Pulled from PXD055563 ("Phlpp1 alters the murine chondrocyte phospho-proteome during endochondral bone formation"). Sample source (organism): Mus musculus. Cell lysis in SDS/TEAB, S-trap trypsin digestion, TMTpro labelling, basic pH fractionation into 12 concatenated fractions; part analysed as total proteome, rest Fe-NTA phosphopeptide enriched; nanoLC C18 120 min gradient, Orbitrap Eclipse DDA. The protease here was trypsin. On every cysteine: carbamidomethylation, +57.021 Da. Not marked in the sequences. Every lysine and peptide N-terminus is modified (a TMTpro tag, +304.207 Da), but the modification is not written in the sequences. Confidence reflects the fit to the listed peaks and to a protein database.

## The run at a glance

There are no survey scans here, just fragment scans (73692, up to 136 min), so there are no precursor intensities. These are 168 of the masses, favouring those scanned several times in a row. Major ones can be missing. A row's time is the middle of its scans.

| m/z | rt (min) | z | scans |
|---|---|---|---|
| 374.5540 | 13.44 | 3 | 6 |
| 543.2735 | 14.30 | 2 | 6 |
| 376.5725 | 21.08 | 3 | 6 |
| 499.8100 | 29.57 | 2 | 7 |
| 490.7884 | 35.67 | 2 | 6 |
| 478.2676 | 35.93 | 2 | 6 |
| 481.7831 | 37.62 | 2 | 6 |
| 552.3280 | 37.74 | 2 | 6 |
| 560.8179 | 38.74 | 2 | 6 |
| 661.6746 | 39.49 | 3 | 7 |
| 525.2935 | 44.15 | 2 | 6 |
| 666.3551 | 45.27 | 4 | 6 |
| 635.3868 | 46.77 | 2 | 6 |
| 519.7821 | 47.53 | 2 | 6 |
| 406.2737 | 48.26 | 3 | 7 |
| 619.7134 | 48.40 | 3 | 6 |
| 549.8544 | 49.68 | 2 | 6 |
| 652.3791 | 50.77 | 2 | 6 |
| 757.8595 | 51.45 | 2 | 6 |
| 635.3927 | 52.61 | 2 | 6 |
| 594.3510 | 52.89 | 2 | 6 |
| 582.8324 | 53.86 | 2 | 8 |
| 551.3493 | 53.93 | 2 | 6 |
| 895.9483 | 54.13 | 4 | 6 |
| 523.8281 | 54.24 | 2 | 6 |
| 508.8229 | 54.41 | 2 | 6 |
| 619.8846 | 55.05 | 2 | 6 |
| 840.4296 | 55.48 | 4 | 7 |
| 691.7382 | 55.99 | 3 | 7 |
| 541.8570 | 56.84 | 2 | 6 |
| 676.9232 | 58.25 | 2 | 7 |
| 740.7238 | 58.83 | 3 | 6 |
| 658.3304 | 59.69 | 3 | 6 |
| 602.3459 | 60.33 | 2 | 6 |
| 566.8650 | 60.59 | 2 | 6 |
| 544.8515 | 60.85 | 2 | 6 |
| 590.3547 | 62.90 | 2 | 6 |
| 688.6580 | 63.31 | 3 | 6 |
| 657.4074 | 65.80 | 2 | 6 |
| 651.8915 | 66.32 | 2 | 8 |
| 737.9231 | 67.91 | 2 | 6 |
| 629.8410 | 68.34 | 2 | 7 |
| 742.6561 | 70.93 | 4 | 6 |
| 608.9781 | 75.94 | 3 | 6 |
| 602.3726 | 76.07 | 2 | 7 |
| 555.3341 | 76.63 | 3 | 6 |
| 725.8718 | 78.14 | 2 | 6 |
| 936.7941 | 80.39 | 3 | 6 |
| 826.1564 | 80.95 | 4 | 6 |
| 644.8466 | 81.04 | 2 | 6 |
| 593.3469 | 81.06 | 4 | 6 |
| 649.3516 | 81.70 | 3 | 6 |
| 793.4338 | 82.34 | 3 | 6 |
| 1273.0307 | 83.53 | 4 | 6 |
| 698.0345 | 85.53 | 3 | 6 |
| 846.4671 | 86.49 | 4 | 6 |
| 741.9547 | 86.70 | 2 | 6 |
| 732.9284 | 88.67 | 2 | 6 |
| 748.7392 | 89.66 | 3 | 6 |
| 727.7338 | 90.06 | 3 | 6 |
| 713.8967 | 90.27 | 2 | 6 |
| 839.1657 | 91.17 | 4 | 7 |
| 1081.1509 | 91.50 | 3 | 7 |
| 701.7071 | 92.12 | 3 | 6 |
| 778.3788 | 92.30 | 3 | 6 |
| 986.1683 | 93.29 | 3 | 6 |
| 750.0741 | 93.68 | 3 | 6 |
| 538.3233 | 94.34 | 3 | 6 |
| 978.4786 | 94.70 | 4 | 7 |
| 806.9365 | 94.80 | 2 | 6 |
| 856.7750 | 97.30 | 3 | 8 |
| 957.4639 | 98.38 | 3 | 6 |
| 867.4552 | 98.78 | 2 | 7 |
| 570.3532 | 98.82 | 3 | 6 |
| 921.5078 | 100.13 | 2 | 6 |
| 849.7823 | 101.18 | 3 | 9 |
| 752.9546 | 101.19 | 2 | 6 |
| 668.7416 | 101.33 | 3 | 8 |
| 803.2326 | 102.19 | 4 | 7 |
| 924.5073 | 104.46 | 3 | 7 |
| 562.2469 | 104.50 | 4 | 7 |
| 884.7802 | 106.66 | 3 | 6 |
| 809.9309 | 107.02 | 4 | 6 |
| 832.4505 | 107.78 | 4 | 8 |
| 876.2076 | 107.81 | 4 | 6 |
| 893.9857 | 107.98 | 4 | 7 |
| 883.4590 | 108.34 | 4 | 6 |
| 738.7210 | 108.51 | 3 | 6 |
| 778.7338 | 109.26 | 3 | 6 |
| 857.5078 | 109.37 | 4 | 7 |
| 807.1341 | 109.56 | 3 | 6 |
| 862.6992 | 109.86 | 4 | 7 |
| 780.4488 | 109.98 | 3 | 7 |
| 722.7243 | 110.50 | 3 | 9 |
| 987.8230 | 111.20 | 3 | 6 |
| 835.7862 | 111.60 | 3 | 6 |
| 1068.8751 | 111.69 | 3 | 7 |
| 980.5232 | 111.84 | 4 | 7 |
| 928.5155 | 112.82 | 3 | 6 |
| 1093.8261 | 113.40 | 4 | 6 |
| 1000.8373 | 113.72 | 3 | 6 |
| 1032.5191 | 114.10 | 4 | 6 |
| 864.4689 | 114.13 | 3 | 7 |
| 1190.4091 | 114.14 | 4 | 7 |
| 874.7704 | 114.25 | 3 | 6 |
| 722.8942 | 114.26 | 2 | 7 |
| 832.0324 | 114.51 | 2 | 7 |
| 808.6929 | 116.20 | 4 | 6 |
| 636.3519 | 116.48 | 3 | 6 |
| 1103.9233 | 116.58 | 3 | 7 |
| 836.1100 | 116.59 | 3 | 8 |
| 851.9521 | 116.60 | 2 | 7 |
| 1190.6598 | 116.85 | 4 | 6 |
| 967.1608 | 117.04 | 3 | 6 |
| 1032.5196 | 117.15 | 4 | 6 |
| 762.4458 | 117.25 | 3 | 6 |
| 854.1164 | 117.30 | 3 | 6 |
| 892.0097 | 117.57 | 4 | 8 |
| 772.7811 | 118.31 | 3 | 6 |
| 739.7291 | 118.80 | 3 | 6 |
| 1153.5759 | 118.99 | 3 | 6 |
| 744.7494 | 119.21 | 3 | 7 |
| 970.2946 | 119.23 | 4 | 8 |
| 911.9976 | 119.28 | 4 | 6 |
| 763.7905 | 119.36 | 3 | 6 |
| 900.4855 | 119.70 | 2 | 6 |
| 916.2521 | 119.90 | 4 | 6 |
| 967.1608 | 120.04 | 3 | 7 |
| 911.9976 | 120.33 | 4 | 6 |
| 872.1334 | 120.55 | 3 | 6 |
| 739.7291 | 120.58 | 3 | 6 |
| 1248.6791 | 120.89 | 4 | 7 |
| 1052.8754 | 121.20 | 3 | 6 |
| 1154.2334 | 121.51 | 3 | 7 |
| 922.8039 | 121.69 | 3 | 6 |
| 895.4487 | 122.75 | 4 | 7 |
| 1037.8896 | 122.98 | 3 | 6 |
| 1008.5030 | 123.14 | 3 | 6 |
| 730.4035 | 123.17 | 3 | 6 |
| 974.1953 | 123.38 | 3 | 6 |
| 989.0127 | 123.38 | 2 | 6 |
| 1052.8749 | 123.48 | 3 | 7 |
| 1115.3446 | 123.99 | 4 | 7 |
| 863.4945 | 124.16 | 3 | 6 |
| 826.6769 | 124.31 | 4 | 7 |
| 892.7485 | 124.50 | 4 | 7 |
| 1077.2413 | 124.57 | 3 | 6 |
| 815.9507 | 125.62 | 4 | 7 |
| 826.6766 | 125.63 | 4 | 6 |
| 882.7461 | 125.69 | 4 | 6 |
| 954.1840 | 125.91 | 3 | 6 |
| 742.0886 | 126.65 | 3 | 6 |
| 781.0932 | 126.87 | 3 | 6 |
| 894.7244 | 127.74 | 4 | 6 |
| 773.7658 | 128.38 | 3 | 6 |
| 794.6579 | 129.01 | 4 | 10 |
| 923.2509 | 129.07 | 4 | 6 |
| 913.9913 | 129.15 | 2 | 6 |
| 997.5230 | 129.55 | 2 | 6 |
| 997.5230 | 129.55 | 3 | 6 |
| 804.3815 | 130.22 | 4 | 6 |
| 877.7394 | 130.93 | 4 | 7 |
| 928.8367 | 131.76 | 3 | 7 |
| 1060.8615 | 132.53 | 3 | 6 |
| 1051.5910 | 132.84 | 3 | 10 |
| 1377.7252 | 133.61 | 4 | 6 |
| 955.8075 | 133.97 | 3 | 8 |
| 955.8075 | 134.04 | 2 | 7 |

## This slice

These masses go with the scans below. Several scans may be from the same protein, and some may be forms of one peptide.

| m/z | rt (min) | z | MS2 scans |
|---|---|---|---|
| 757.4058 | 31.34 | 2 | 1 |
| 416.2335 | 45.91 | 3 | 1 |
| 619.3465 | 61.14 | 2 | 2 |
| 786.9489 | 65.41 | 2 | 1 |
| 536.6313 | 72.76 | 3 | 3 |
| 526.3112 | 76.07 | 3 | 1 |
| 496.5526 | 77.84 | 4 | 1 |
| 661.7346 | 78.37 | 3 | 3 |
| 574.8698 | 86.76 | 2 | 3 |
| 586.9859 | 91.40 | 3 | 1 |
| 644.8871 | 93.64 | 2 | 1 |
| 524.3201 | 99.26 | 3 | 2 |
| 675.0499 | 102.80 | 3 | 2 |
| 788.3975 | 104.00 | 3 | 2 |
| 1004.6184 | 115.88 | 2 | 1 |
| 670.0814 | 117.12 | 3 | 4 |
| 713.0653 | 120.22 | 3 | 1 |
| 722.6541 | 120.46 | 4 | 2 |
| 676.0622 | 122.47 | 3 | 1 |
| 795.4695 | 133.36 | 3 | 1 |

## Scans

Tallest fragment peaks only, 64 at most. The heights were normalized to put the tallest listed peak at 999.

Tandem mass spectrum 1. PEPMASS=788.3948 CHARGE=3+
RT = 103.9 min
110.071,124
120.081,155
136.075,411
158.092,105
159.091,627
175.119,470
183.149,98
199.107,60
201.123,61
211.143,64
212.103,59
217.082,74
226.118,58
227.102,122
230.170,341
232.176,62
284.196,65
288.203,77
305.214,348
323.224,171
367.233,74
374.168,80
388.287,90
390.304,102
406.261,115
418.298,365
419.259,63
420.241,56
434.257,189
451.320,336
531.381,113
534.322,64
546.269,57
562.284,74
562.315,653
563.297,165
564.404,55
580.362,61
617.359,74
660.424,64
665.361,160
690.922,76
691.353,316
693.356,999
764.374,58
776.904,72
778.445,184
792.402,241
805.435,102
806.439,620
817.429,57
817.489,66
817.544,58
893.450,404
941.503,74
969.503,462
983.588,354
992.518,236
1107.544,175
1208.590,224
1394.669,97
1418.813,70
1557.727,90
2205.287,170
Labelled peaks: 175.119 [y1 +R] | 288.203 [y2 +I] | 563.297 [y5 +GSM] | 691.353 [y6 +Q] | 792.402 [y7 +T] | 893.450 [y8 +T] | 992.518 [y9 +V] | 1107.544 [y10 +D] | 1208.590 [y11 +T] | 1394.669 [y12 +W] | 1557.727 [y13 +Y] | 434.257 [b1 +E] | 562.315 [b2 +Q] | 693.356 [b3 +M] | 806.439 [b4 +I] | 969.503 [b5 +Y] | 158.092 [y1-17] | 546.269 [y5-17] | 406.261 [a1] | 534.322 [a2] | 665.361 [a3] | 778.445 [a4] | 941.503 [a5] | 201.123 [internal VT] | 217.082 [internal TD] | 374.168 [internal TQGS] | 136.075 [Y immonium] | 159.091 [W immonium] | 305.214 [whole tag]
Call: EQMIYWTDVTTQGSMIR
Certainty: almost certain, 99%

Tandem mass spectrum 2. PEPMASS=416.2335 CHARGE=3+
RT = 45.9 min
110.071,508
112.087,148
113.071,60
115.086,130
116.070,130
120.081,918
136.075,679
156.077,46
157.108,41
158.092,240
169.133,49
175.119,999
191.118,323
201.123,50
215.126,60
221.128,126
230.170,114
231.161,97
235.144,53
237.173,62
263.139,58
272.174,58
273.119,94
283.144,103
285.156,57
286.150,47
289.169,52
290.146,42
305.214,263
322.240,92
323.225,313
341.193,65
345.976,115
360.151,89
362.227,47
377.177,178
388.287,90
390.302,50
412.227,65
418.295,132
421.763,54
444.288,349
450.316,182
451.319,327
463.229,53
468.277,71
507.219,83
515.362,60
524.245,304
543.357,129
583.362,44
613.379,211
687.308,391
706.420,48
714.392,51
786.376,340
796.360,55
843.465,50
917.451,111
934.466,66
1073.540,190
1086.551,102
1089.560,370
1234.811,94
Labelled peaks: 175.119 [y1 +R] | 290.146 [y2 +D] | 377.177 [y3 +S] | 524.245 [y4 +F] | 687.308 [y5 +Y] | 786.376 [y6 +V] | 231.161 [b1^2 +R] | 362.227 [b3^2 +VY] | 157.108 [y1-18] | 158.092 [y1-17] | 273.119 [y2-17] | 360.151 [y3-17] | 507.219 [y4-17] | 543.357 [b2-17] | 706.420 [b3-17] | 235.144 [internal VY-28] | 263.139 [internal VY] | 112.087 [R-17 immonium] | 120.081 [F immonium] | 136.075 [Y immonium] | 305.214 [whole tag]
Call: RVYFSDR
Certainty: almost certain, 99%

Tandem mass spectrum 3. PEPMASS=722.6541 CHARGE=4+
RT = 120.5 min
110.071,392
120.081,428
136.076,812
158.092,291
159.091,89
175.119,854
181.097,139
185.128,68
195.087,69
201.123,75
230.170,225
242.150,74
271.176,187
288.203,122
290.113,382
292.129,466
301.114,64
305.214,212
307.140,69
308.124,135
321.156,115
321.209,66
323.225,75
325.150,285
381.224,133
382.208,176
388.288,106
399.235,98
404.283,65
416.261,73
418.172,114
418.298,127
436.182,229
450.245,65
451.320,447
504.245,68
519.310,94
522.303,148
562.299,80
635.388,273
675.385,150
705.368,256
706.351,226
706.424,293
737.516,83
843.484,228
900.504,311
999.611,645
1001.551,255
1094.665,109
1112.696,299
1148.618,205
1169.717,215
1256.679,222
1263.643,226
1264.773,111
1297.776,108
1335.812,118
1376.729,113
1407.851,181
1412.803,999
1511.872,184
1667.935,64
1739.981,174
Labelled peaks: 175.119 [y1 +R] | 522.303 [y4 +ALY] | 635.388 [y5 +L] | 706.424 [y6 +A] | 843.484 [y7 +H] | 900.504 [y8 +G] | 1001.551 [y9 +T] | 1148.618 [y10 +F] | 1263.643 [y11 +D] | 1376.729 [y12 +I] | 737.516 [b1 +K] | 999.611 [b3 +FD] | 1112.696 [b4 +L] | 1169.717 [b5 +G] | 1297.776 [b6 +Q] | 1412.803 [b7 +D] | 1511.872 [b8 +V] | 1739.981 [b10 +ID] | 158.092 [y1-17] | 321.156 [y2-17] | 185.128 [internal AL] | 195.087 [internal GH] | 301.114 [internal GQD] | 110.071 [H immonium] | 120.081 [F immonium] | 136.076 [Y immonium] | 305.214 [whole tag]
Call: KFDLGQDVIDFTGHALALYR
Certainty: almost certain, 99%

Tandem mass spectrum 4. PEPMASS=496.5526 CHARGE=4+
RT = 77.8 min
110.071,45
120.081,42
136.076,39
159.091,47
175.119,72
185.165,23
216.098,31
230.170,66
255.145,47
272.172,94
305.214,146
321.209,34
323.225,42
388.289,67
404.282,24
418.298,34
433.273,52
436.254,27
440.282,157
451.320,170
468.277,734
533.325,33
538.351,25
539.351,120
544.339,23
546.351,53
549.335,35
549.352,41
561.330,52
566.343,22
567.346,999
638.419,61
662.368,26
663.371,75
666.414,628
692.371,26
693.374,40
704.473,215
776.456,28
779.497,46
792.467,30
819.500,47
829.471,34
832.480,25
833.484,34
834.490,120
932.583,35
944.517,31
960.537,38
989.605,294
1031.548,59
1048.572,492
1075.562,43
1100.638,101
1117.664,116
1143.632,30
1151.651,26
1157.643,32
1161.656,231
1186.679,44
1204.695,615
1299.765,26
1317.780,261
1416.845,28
Labelled peaks: 175.119 [y1 +R] | 272.172 [y2 +P] | 704.473 [y3 +K] | 819.500 [y4 +D] | 932.583 [y5 +L] | 989.605 [y6 +G] | 1117.664 [y7 +Q] | 1204.695 [y8 +S] | 1317.780 [y9 +I] | 1416.845 [y10 +V] | 468.277 [b1 +Y] | 567.346 [b2 +V] | 666.414 [b3 +V] | 779.497 [b4 +I] | 255.145 [y2-17] | 1100.638 [y7-17] | 1186.679 [y8-18] | 1299.765 [y9-18] | 549.335 [b2-18] | 440.282 [a1] | 539.351 [a2] | 638.419 [a3] | 216.098 [internal SQ] | 136.076 [Y immonium] | 305.214 [whole tag]
Call: YVVISQGLDKPR
Certainty: almost certain, 99%

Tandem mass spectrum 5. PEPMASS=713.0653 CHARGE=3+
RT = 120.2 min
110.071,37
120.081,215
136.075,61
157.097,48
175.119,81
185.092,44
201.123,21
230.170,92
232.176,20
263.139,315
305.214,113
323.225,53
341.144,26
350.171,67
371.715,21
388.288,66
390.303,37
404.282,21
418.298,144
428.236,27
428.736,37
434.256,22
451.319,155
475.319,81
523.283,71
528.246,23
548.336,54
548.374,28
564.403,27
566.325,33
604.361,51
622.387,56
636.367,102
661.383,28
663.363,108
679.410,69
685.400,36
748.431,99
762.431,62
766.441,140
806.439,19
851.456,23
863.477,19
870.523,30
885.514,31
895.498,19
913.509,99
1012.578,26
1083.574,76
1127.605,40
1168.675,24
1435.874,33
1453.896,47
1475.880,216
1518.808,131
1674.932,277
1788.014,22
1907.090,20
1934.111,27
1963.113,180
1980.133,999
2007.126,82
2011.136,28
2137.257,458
Labelled peaks: 263.139 [y2 +PF] | 350.171 [y3 +S] | 418.298 [b1 +L] | 475.319 [b2 +G] | 622.387 [b3 +F] | 679.410 [b4 +G] | 766.441 [b5 +S] | 913.509 [b6 +F] | 1012.578 [b7 +V] | 1127.605 [b8 +D] | 1674.932 [b10 +KD] | 1788.014 [b11 +I] | 748.431 [b5-18] | 895.498 [b6-18] | 885.514 [b11-18^2] | 390.303 [a1] | 663.363 [internal DKD] | 762.431 [internal VDKD] | 120.081 [F immonium] | 305.214 [whole tag]
Call: LGFGSFVDKDISPF
Certainty: almost certain, 99%

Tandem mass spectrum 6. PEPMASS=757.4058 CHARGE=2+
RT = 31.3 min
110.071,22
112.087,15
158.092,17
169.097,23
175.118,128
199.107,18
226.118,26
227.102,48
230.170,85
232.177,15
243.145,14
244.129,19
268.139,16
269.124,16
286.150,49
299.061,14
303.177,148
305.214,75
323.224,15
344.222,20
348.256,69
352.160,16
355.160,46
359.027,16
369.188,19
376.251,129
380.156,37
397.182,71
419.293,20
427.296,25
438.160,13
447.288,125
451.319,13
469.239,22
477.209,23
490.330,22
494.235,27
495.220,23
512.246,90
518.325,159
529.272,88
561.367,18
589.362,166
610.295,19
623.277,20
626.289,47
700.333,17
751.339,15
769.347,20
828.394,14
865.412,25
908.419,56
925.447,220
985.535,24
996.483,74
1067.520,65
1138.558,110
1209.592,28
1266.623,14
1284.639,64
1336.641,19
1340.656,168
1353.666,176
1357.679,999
Labelled peaks: 175.118 [y1 +R] | 303.177 [y2 +Q] | 529.272 [y4 +PE] | 700.333 [y6 +GN] | 828.394 [y8 +AG] | 925.447 [y9 +P] | 996.483 [y10 +A] | 1067.520 [y11 +A] | 1138.558 [y12 +A] | 376.251 [b1 +A] | 447.288 [b2 +A] | 518.325 [b3 +A] | 589.362 [b4 +A] | 985.535 [b9] | 158.092 [y1-17] | 286.150 [y2-17] | 512.246 [y4-17] | 626.289 [y5-17] | 908.419 [y9-17] | 348.256 [a1] | 419.293 [a2] | 490.330 [a3] | 561.367 [a4] | 169.097 [internal AP] | 199.107 [internal PE-28] | 226.118 [internal PAG] | 227.102 [internal PE] | 269.124 [internal GNP] | 355.160 [internal PEQ] | 397.182 [internal PAGGN] | 494.235 [internal PAGGNP] | 112.087 [R-17 immonium] | 305.214 [whole tag]
Call: AAAAPAGGNPEQR
Certainty: almost certain, 99%

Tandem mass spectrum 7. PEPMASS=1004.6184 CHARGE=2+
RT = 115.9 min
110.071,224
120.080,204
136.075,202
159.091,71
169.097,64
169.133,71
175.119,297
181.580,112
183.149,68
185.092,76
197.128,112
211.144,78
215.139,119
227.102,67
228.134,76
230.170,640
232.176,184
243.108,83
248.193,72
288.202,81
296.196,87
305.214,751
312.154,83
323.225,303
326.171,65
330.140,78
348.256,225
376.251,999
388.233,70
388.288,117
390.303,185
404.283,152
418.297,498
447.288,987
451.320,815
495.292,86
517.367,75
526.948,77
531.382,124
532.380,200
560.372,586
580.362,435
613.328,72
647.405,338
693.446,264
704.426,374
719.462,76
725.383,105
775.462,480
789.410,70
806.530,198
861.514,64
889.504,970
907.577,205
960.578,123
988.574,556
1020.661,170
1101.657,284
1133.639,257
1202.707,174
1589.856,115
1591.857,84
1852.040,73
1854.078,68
Labelled peaks: 451.320 [y1 +K] | 580.362 [y2 +E] | 693.446 [y3 +I] | 806.530 [y4 +L] | 907.577 [y5 +T] | 1020.661 [y6 +L] | 376.251 [b1 +A] | 447.288 [b2 +A] | 560.372 [b3 +L] | 647.405 [b4 +S] | 704.426 [b5 +G] | 775.462 [b6 +A] | 889.504 [b7 +N] | 988.574 [b8 +V] | 1101.657 [b9 +L] | 1202.707 [b10 +T] | 348.256 [a1] | 532.380 [a3] | 861.514 [a7] | 960.578 [a8] | 197.128 [internal LT-18] | 215.139 [internal LT] | 243.108 [internal GAN] | 330.140 [internal SGAN] | 305.214 [whole tag]
Call: AALSGANVLTLIEK
Certainty: almost certain, 99%

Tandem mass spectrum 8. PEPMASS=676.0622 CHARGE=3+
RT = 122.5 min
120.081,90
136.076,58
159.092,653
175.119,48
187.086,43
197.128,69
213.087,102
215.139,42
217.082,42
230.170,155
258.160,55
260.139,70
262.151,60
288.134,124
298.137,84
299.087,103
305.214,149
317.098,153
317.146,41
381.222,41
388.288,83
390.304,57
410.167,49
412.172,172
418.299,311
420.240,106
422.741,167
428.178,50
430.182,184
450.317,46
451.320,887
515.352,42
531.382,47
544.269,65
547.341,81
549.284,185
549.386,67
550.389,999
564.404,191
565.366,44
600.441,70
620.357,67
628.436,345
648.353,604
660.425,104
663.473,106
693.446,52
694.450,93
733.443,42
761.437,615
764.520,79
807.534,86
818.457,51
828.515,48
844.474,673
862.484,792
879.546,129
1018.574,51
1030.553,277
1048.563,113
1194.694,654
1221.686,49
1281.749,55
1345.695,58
Labelled peaks: 451.320 [y1 +K] | 550.389 [y2 +V] | 663.473 [y3 +I] | 764.520 [y4 +T] | 879.546 [y5 +D] | 420.240 [b1 +D] | 549.284 [b2 +E] | 648.353 [b3 +V] | 761.437 [b4 +I] | 862.484 [b5 +T] | 1048.563 [b6 +W] | 844.474 [b5-18] | 1030.553 [b6-18] | 1345.695 [b9-18] | 620.357 [a3] | 733.443 [a4] | 197.128 [internal IT-18] | 215.139 [internal IT] | 217.082 [internal DT] | 260.139 [internal TW-28] | 288.134 [internal TW] | 159.092 [W immonium] | 305.214 [whole tag]
Call: DEVITWVDTIVK
Certainty: almost certain, 99%

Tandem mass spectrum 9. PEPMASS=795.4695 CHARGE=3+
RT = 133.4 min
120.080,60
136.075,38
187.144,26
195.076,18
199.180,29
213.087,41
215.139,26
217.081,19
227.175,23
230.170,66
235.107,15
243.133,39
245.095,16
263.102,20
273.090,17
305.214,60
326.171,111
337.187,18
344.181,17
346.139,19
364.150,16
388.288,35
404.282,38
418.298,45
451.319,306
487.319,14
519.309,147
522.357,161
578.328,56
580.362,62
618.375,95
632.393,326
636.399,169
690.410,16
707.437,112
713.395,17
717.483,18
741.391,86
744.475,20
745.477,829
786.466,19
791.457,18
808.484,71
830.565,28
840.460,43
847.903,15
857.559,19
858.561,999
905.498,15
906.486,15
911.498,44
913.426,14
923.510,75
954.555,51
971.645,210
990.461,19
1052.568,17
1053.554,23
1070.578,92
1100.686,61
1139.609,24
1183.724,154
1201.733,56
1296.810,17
Labelled peaks: 451.319 [y1 +K] | 522.357 [y2 +A] | 636.399 [y3 +N] | 707.437 [y4 +A] | 808.484 [y5 +T] | 923.510 [y6 +D] | 1070.578 [y7 +F] | 404.282 [b1 +V] | 519.309 [b2 +D] | 632.393 [b3 +I] | 745.477 [b4 +L] | 858.561 [b5 +L] | 971.645 [b6 +I] | 1100.686 [b7 +E] | 1201.733 [b8 +T] | 690.410 [y4-17] | 791.457 [y5-17] | 905.498 [y6-18] | 906.486 [y6-17] | 1052.568 [y7-18] | 1053.554 [y7-17] | 1183.724 [b8-18] | 1296.810 [b9-18] | 717.483 [a4] | 830.565 [a5] | 187.144 [internal TI-28] | 199.180 [internal IL-28] | 215.139 [internal TI] | 217.081 [internal DT] | 227.175 [internal IL] | 235.107 [internal FD-28] | 243.133 [internal IE] | 263.102 [internal FD] | 326.171 [internal IET-18] | 344.181 [internal IET] | 346.139 [internal FDT-18] | 364.150 [internal FDT] | 120.080 [F immonium] | 305.214 [whole tag]
Call: VDILLIETIFDTANAK
Certainty: almost certain, 99%

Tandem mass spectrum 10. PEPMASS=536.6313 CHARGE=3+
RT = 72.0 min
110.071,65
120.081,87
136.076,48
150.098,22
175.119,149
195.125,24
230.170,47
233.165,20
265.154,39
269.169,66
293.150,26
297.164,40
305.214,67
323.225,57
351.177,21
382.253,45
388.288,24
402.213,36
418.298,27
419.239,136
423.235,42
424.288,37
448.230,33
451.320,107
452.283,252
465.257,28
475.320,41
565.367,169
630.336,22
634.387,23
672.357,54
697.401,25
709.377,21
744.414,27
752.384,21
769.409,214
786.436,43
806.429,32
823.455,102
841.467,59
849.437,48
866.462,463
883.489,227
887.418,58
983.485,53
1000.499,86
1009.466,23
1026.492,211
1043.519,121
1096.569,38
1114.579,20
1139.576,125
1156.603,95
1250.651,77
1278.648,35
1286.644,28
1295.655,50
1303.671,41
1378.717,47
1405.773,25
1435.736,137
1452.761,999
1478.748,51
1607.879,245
Labelled peaks: 175.119 [y1 +R] | 419.239 [y3 +PF] | 786.436 [y6 +PNR] | 883.489 [y7 +P] | 1043.519 [y8 +C] | 1156.603 [y9 +I] | 452.283 [b1 +F] | 565.367 [b2 +I] | 402.213 [y3-17] | 672.357 [y5-17] | 769.409 [y6-17] | 866.462 [y7-17] | 1026.492 [y8-17] | 1139.576 [y9-17] | 424.288 [a1] | 697.401 [a3] | 1607.879 [precursor] | 465.257 [internal PPNR] | 709.377 [internal PPNRPF] | 120.081 [F immonium] | 305.214 [whole tag]
Call: FICPPNRPFR
Certainty: almost certain, 99%

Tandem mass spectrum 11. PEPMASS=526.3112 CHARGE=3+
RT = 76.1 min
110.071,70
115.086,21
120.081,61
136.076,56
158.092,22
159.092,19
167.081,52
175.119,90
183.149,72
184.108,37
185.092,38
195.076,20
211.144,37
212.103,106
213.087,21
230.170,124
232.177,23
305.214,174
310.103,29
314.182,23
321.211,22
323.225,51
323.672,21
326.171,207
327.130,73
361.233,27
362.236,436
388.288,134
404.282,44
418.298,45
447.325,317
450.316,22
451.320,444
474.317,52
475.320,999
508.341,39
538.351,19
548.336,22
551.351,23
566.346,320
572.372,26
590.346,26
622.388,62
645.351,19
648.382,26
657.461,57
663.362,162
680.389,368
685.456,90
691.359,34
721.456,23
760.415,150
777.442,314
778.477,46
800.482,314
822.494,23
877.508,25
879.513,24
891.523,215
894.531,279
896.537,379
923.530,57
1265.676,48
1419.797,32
Labelled peaks: 451.320 [y1 +K] | 566.346 [y2 +D] | 680.389 [y3 +N] | 777.442 [y4 +P] | 362.236 [b1 +G] | 475.320 [b2 +I] | 572.372 [b3 +P] | 685.456 [b4 +L] | 800.482 [b5 +D] | 548.336 [y2-18] | 663.362 [y3-17] | 760.415 [y4-17] | 447.325 [a2] | 657.461 [a4] | 183.149 [internal IP-28] | 184.108 [internal PN-28] | 185.092 [internal DP-28] | 211.144 [internal IP] | 212.103 [internal PN] | 213.087 [internal DP] | 326.171 [internal PLD] | 327.130 [internal DPN] | 305.214 [whole tag]
Call: GIPLDPNDK
Certainty: almost certain, 99%

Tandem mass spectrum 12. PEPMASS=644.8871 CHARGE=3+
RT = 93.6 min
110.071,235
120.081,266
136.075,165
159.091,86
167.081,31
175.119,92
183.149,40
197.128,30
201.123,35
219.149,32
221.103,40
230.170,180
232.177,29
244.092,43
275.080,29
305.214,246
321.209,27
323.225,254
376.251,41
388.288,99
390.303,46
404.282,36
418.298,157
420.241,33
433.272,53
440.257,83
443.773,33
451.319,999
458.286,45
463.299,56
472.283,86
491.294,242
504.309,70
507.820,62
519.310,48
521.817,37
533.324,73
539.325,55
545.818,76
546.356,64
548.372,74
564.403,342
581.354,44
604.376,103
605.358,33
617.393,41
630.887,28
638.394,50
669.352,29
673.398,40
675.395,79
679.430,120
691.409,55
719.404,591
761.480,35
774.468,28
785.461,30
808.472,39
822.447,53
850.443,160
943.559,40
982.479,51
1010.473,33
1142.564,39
Labelled peaks: none made
Call: no peptide assigned

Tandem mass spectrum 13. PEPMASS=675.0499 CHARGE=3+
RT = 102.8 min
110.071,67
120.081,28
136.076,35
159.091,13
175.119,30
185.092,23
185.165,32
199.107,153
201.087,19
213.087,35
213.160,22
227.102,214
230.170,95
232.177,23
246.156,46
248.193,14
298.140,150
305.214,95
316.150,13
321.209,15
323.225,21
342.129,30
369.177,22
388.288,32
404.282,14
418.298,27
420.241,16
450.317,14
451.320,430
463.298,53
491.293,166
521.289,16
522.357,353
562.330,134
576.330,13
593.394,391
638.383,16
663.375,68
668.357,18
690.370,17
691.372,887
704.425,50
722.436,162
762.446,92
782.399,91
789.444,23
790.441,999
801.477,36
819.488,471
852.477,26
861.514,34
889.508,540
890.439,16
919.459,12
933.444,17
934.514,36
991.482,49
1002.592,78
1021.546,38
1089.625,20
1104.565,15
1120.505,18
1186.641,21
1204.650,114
Labelled peaks: 451.320 [y1 +K] | 522.357 [y2 +A] | 593.394 [y3 +A] | 722.436 [y4 +E] | 819.488 [y5 +P] | 934.514 [y6 +D] | 1021.546 [y7 +S] | 491.293 [b1 +W] | 562.330 [b2 +A] | 691.372 [b3 +E] | 790.441 [b4 +V] | 889.508 [b5 +V] | 1002.592 [b6 +L] | 1089.625 [b7 +S] | 1204.650 [b8 +D] | 704.425 [y4-18] | 801.477 [y5-18] | 1186.641 [b8-18] | 463.298 [a1] | 663.375 [a3] | 762.446 [a4] | 861.514 [a5] | 185.092 [internal DP-28] | 185.165 [internal VL-28] | 199.107 [internal PE-28] | 201.087 [internal AE] | 213.087 [internal DP] | 213.160 [internal VL] | 227.102 [internal PE] | 298.140 [internal PEA] | 316.150 [internal LSD] | 342.129 [internal DPE] | 369.177 [internal PEAA] | 159.091 [W immonium] | 305.214 [whole tag]
Call: WAEVVLSDPEAAK
Certainty: almost certain, 99%
Probably mixed in: DTFNHLTTWLEDAR/3 at m/z 675.01, with 175.119 [y1] | 246.156 [y2] | 521.289 [b2] | 668.357 [b3] | 782.399 [b4] | 890.439 [y7] | 919.459 [b5] | 991.482 [y8] | 1104.565 [y9]

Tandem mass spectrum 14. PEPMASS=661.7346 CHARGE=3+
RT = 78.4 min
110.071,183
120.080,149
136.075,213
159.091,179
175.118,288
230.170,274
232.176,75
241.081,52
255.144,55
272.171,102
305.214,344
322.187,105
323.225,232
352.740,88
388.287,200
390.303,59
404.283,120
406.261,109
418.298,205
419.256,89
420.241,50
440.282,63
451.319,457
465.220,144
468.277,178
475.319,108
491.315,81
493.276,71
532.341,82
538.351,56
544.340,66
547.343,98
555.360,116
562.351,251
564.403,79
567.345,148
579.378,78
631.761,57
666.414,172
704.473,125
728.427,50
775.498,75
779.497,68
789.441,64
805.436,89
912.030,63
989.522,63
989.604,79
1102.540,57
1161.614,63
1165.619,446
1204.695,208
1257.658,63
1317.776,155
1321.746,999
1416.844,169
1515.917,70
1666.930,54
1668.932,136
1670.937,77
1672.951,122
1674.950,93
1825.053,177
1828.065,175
Same neutral mass as scan 4, in a different charge state. The peaks in common include that scan's b4, y1, y2, y3, y6, y8, y9 and y10.
Labelled peaks: 175.118 [y1 +R] | 272.171 [y2 +P] | 704.473 [y3 +K] | 352.740 [y3^2] | 989.604 [y6 +GLD] | 1204.695 [y8 +SQ] | 1317.776 [y9 +I] | 1416.844 [y10 +V] | 1515.917 [y11 +V] | 468.277 [b1 +Y] | 567.345 [b2 +V] | 666.414 [b3 +V] | 779.497 [b4 +I] | 255.144 [y2-17] | 440.282 [a1] | 136.075 [Y immonium] | 305.214 [whole tag]
Call: YVVISQGLDKPR
Certainty: almost certain, 99%

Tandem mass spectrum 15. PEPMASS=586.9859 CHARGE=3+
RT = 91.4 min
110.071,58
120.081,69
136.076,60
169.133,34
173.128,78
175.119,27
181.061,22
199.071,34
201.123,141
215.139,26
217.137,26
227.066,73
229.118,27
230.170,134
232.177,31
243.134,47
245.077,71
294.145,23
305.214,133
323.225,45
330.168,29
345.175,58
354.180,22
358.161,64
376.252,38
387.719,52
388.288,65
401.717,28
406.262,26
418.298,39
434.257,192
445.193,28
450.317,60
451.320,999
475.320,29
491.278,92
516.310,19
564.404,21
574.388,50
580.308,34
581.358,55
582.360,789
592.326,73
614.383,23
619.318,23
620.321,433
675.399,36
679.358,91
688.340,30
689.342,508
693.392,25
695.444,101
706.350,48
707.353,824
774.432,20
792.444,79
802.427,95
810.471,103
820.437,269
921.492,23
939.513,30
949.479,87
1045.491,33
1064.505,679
Labelled peaks: 451.320 [y1 +K] | 582.360 [y2 +M] | 695.444 [y3 +L] | 810.471 [y4 +D] | 939.513 [y5 +E] | 434.257 [b1 +E] | 491.278 [b2 +G] | 620.321 [b3 +E] | 707.353 [b4 +S] | 820.437 [b5 +L] | 949.479 [b6 +E] | 1064.505 [b7 +D] | 689.342 [b4-18] | 802.427 [b5-18] | 406.262 [a1] | 592.326 [a3] | 679.358 [a4] | 792.444 [a5] | 173.128 [internal SL-28] | 201.123 [internal SL] | 215.139 [internal LE-28] | 227.066 [internal ED-18] | 229.118 [internal DL] | 243.134 [internal LE] | 245.077 [internal ED] | 330.168 [internal ESL] | 358.161 [internal LED] | 445.193 [internal SLED] | 305.214 [whole tag]
Call: EGESLEDLMK
Certainty: almost certain, 99%

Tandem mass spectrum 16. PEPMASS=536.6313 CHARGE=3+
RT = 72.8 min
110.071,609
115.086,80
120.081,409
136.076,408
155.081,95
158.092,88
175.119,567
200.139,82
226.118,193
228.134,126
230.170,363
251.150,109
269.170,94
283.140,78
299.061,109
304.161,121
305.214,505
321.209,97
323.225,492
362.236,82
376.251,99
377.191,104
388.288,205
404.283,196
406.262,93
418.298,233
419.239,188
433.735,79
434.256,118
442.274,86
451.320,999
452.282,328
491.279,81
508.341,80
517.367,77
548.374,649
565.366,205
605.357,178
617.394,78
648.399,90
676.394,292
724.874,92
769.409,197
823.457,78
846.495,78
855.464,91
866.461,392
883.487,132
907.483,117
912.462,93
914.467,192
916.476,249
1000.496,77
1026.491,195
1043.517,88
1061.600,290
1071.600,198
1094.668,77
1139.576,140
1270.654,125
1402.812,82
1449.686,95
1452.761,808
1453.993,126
Same precursor as scan 10. Shared peaks include scan 10's b1, b2, y1, y3, y7 and y8.
Labelled peaks: 175.119 [y1 +R] | 419.239 [y3 +PF] | 883.487 [y7] | 1043.517 [y8 +C] | 452.282 [b1 +F] | 565.366 [b2 +I] | 158.092 [y1-17] | 769.409 [y6-17] | 866.461 [y7-17] | 433.735 [y7-17^2] | 1026.491 [y8-17] | 1139.576 [y9-17] | 120.081 [F immonium] | 305.214 [whole tag]
Call: FICPPNRPFR
Certainty: almost certain, 99%

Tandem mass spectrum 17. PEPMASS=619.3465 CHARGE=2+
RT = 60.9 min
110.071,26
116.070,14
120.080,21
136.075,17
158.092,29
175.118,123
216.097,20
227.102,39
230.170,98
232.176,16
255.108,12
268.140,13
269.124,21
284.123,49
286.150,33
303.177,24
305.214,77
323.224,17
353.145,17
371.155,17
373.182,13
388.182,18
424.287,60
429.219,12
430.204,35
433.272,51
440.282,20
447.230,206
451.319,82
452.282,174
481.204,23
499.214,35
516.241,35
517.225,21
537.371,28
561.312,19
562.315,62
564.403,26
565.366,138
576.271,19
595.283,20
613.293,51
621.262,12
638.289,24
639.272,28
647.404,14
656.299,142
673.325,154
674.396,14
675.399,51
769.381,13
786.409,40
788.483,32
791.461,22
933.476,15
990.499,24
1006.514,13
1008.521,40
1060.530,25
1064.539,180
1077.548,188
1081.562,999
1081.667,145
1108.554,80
Labelled peaks: 175.118 [y1 +R] | 303.177 [y2 +Q] | 447.230 [y4 +GS] | 576.271 [y5 +E] | 673.325 [y6 +P] | 786.409 [y7 +I] | 452.282 [b1 +F] | 565.366 [b2 +I] | 791.461 [b4 +PE] | 158.092 [y1-17] | 286.150 [y2-17] | 373.182 [y3-17] | 429.219 [y4-18] | 430.204 [y4-17] | 656.299 [y6-17] | 769.381 [y7-17] | 424.287 [a1] | 537.371 [a2] | 284.123 [internal PEG] | 371.155 [internal PEGS] | 499.214 [internal PEGSQ] | 120.080 [F immonium] | 305.214 [whole tag]
Call: FIPEGSQR
Certainty: almost certain, 99%

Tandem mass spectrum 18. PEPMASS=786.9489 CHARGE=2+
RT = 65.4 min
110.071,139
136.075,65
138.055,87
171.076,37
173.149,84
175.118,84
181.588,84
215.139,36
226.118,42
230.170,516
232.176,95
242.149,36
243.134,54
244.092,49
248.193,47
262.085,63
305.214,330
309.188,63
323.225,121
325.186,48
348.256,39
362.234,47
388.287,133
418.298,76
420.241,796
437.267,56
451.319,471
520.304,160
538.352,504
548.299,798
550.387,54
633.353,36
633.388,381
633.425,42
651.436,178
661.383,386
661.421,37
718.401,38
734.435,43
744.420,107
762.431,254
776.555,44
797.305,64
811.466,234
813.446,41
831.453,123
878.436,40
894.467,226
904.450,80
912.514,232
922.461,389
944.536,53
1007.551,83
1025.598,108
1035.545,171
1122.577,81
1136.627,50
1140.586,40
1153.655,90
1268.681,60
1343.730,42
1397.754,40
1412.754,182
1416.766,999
Labelled peaks: 451.319 [y1 +K] | 538.352 [y2 +S] | 651.436 [y3 +I] | 811.466 [y4 +C] | 912.514 [y5 +T] | 1025.598 [y6 +I] | 1153.655 [y7 +Q] | 420.241 [b1 +D] | 548.299 [b2 +Q] | 661.383 [b3 +I] | 762.431 [b4 +T] | 922.461 [b5 +C] | 1035.545 [b6 +I] | 1122.577 [b7 +S] | 633.425 [y3-18] | 1136.627 [y7-17] | 744.420 [b4-18] | 904.450 [b5-18] | 520.304 [a2] | 633.388 [a3] | 734.435 [a4] | 894.467 [a5] | 1007.551 [a6] | 215.139 [internal IT] | 242.149 [internal QI] | 262.085 [internal TC] | 305.214 [whole tag]
Call: DQITCISK
Certainty: almost certain, 99%

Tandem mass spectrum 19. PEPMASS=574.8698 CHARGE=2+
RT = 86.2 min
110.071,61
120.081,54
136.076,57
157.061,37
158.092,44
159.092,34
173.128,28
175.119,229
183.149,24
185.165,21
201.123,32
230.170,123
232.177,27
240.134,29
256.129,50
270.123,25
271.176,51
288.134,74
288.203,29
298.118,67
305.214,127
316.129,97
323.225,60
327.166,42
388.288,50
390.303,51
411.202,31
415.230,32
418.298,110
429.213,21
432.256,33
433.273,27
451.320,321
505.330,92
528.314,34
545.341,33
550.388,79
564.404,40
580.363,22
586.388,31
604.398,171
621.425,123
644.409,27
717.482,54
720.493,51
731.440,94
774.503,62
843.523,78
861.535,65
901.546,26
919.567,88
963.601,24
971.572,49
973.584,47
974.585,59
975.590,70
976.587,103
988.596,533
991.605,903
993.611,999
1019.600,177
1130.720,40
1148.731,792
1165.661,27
Labelled peaks: 175.119 [y1 +R] | 288.203 [y2 +I] | 432.256 [y4 +GS] | 545.341 [y5 +I] | 644.409 [y6 +V] | 731.440 [y7 +S] | 418.298 [b1 +L] | 505.330 [b2 +S] | 604.398 [b3 +V] | 717.482 [b4 +I] | 774.503 [b5 +G] | 861.535 [b6 +S] | 158.092 [y1-17] | 271.176 [y2-17] | 415.230 [y4-17] | 528.314 [y5-17] | 586.388 [b3-18] | 843.523 [b6-18] | 390.303 [a1] | 1148.731 [precursor] | 305.214 [whole tag]
Call: LSVIGSIR
Certainty: almost certain, 99%

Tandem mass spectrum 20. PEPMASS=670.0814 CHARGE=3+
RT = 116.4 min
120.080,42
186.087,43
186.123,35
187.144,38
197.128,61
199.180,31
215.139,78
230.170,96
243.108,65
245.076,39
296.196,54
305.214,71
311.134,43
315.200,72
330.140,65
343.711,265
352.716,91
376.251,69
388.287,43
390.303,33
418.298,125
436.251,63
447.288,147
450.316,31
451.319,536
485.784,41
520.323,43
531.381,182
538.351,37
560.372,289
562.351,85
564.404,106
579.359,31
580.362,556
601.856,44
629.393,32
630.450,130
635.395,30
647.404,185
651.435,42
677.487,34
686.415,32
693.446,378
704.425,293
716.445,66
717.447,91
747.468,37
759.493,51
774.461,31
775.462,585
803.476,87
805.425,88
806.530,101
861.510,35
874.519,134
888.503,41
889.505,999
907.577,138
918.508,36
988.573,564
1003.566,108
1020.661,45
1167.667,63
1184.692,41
Same neutral mass as scan 7, in a different charge state. Shared peaks include scan 7's b7, b8, y1, y2, y3, y4, y5 and y6.
Labelled peaks: 451.319 [y1 +K] | 580.362 [y2 +E] | 693.446 [y3 +I] | 806.530 [y4 +L] | 907.577 [y5 +T] | 1020.661 [y6 +L] | 376.251 [b1 +A] | 447.288 [b2 +A] | 560.372 [b3 +L] | 647.404 [b4 +S] | 704.425 [b5 +G] | 775.462 [b6 +A] | 889.505 [b7 +N] | 988.573 [b8 +V] | 562.351 [y2-18] | 629.393 [b4-18] | 686.415 [b5-18] | 1184.692 [b10-18] | 747.468 [a6] | 861.510 [a7] | 186.087 [internal AN] | 187.144 [internal LT-28] | 197.128 [internal LT-18] | 215.139 [internal LT] | 243.108 [internal GAN] | 330.140 [internal SGAN] | 305.214 [whole tag]
Call: AALSGANVLTLIEK
Certainty: almost certain, 99%
Probably mixed in: ILVEDELSSPVVVFR/3 at m/z 669.39, with 520.323 [y4] | 531.381 [b2] | 630.450 [b3] | 716.445 [y6] | 759.493 [b4] | 803.476 [y7] | 874.519 [b5] | 1003.566 [b6]

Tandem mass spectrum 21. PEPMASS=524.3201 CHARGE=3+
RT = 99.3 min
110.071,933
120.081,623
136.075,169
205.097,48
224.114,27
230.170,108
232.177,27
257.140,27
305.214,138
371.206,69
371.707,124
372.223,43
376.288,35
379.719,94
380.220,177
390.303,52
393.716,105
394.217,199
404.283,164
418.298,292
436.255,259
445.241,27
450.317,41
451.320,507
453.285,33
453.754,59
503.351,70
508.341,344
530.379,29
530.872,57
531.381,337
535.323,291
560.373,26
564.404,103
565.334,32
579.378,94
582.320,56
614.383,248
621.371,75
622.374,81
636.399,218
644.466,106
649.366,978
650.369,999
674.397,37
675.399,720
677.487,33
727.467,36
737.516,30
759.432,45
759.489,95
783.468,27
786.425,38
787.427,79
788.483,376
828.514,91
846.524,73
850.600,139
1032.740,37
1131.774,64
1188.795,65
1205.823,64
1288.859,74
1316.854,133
Labelled peaks: 451.320 [y1 +K] | 508.341 [y2 +G] | 579.378 [y3 +A] | 636.399 [y4 +G] | 783.468 [y5 +F] | 404.283 [b1 +V] | 503.351 [b2 +V] | 560.373 [b3 +G] | 675.399 [b4 +D] | 788.483 [b5 +L] | 376.288 [a1] | 120.081 [F immonium] | 305.214 [whole tag]
Call: VVGDLFGAGK
Certainty: almost certain, 99%
Probably mixed in: ILIDSIYK/3 at m/z 525.00, with 531.381 [b2] | 614.383 [y2] | 644.466 [b3] | 727.467 [y3] | 759.489 [b4] | 846.524 [b5]

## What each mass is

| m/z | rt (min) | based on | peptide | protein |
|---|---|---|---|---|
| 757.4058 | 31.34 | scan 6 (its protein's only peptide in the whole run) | AAAAPAGGNPEQR | Msl1 (rests on one peptide) |
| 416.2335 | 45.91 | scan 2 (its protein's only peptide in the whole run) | RVYFSDR | Cfap20 (rests on one peptide) |
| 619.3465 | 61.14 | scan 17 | FIPEGSQR | Gba1 |
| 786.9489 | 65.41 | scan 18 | DQITCISK | Lrp1 |
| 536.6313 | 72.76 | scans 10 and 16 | FICPPNRPFR | Lrp1 |
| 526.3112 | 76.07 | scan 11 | GIPLDPNDK | Lrp1 |
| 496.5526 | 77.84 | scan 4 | YVVISQGLDKPR | Lrp1 |
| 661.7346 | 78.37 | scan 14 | YVVISQGLDKPR | Lrp1 |
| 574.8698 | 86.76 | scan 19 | LSVIGSIR | Lrp1 |
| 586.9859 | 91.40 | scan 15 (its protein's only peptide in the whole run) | EGESLEDLMK | Lcp1 (rests on one peptide) |
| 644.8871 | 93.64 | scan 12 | no label | - |
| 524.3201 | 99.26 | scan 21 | VVGDLFGAGK | Mtr |
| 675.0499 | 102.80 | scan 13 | WAEVVLSDPEAAK | Gba1 |
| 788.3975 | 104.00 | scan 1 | EQMIYWTDVTTQGSMIR | Lrp1 |
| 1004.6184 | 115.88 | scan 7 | AALSGANVLTLIEK | Lrp1 |
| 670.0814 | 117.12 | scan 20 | AALSGANVLTLIEK | Lrp1 |
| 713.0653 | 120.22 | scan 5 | LGFGSFVDKDISPF | Itgb5 |
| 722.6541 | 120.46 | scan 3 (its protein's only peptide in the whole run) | KFDLGQDVIDFTGHALALYR | Gdi1 (rests on one peptide) |
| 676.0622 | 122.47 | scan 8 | DEVITWVDTIVK | Itgb5 |
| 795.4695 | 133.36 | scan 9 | VDILLIETIFDTANAK | Mtr |

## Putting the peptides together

- Scans 1, 4, 7, 10, 11, 14, 16, 18, 19 and 20: 7 peptides of Prolow-density lipoprotein receptor-related protein 1 (Lrp1, Q91ZX7). These scans cover residues 37-44, 1904-1912, 2001-2012, 2362-2375, 3069-3085, 3694-3703 and 4067-4074 of its 4545 residues.
- Scans 5 and 8: 2 peptides of Integrin beta-5 (Itgb5, O70309). These scans cover residues 177-190 and 663-674 of its 798 residues.
- Scans 9 and 21: 2 peptides of Methionine synthase (Mtr, A6H5Y3). These scans cover residues 175-190 and 706-715 of its 1253 residues.
- Scans 13 and 17: 2 peptides of Lysosomal acid glucosylceramidase (Gba1, P17439). These scans cover residues 309-321 and 444-451 of its 515 residues.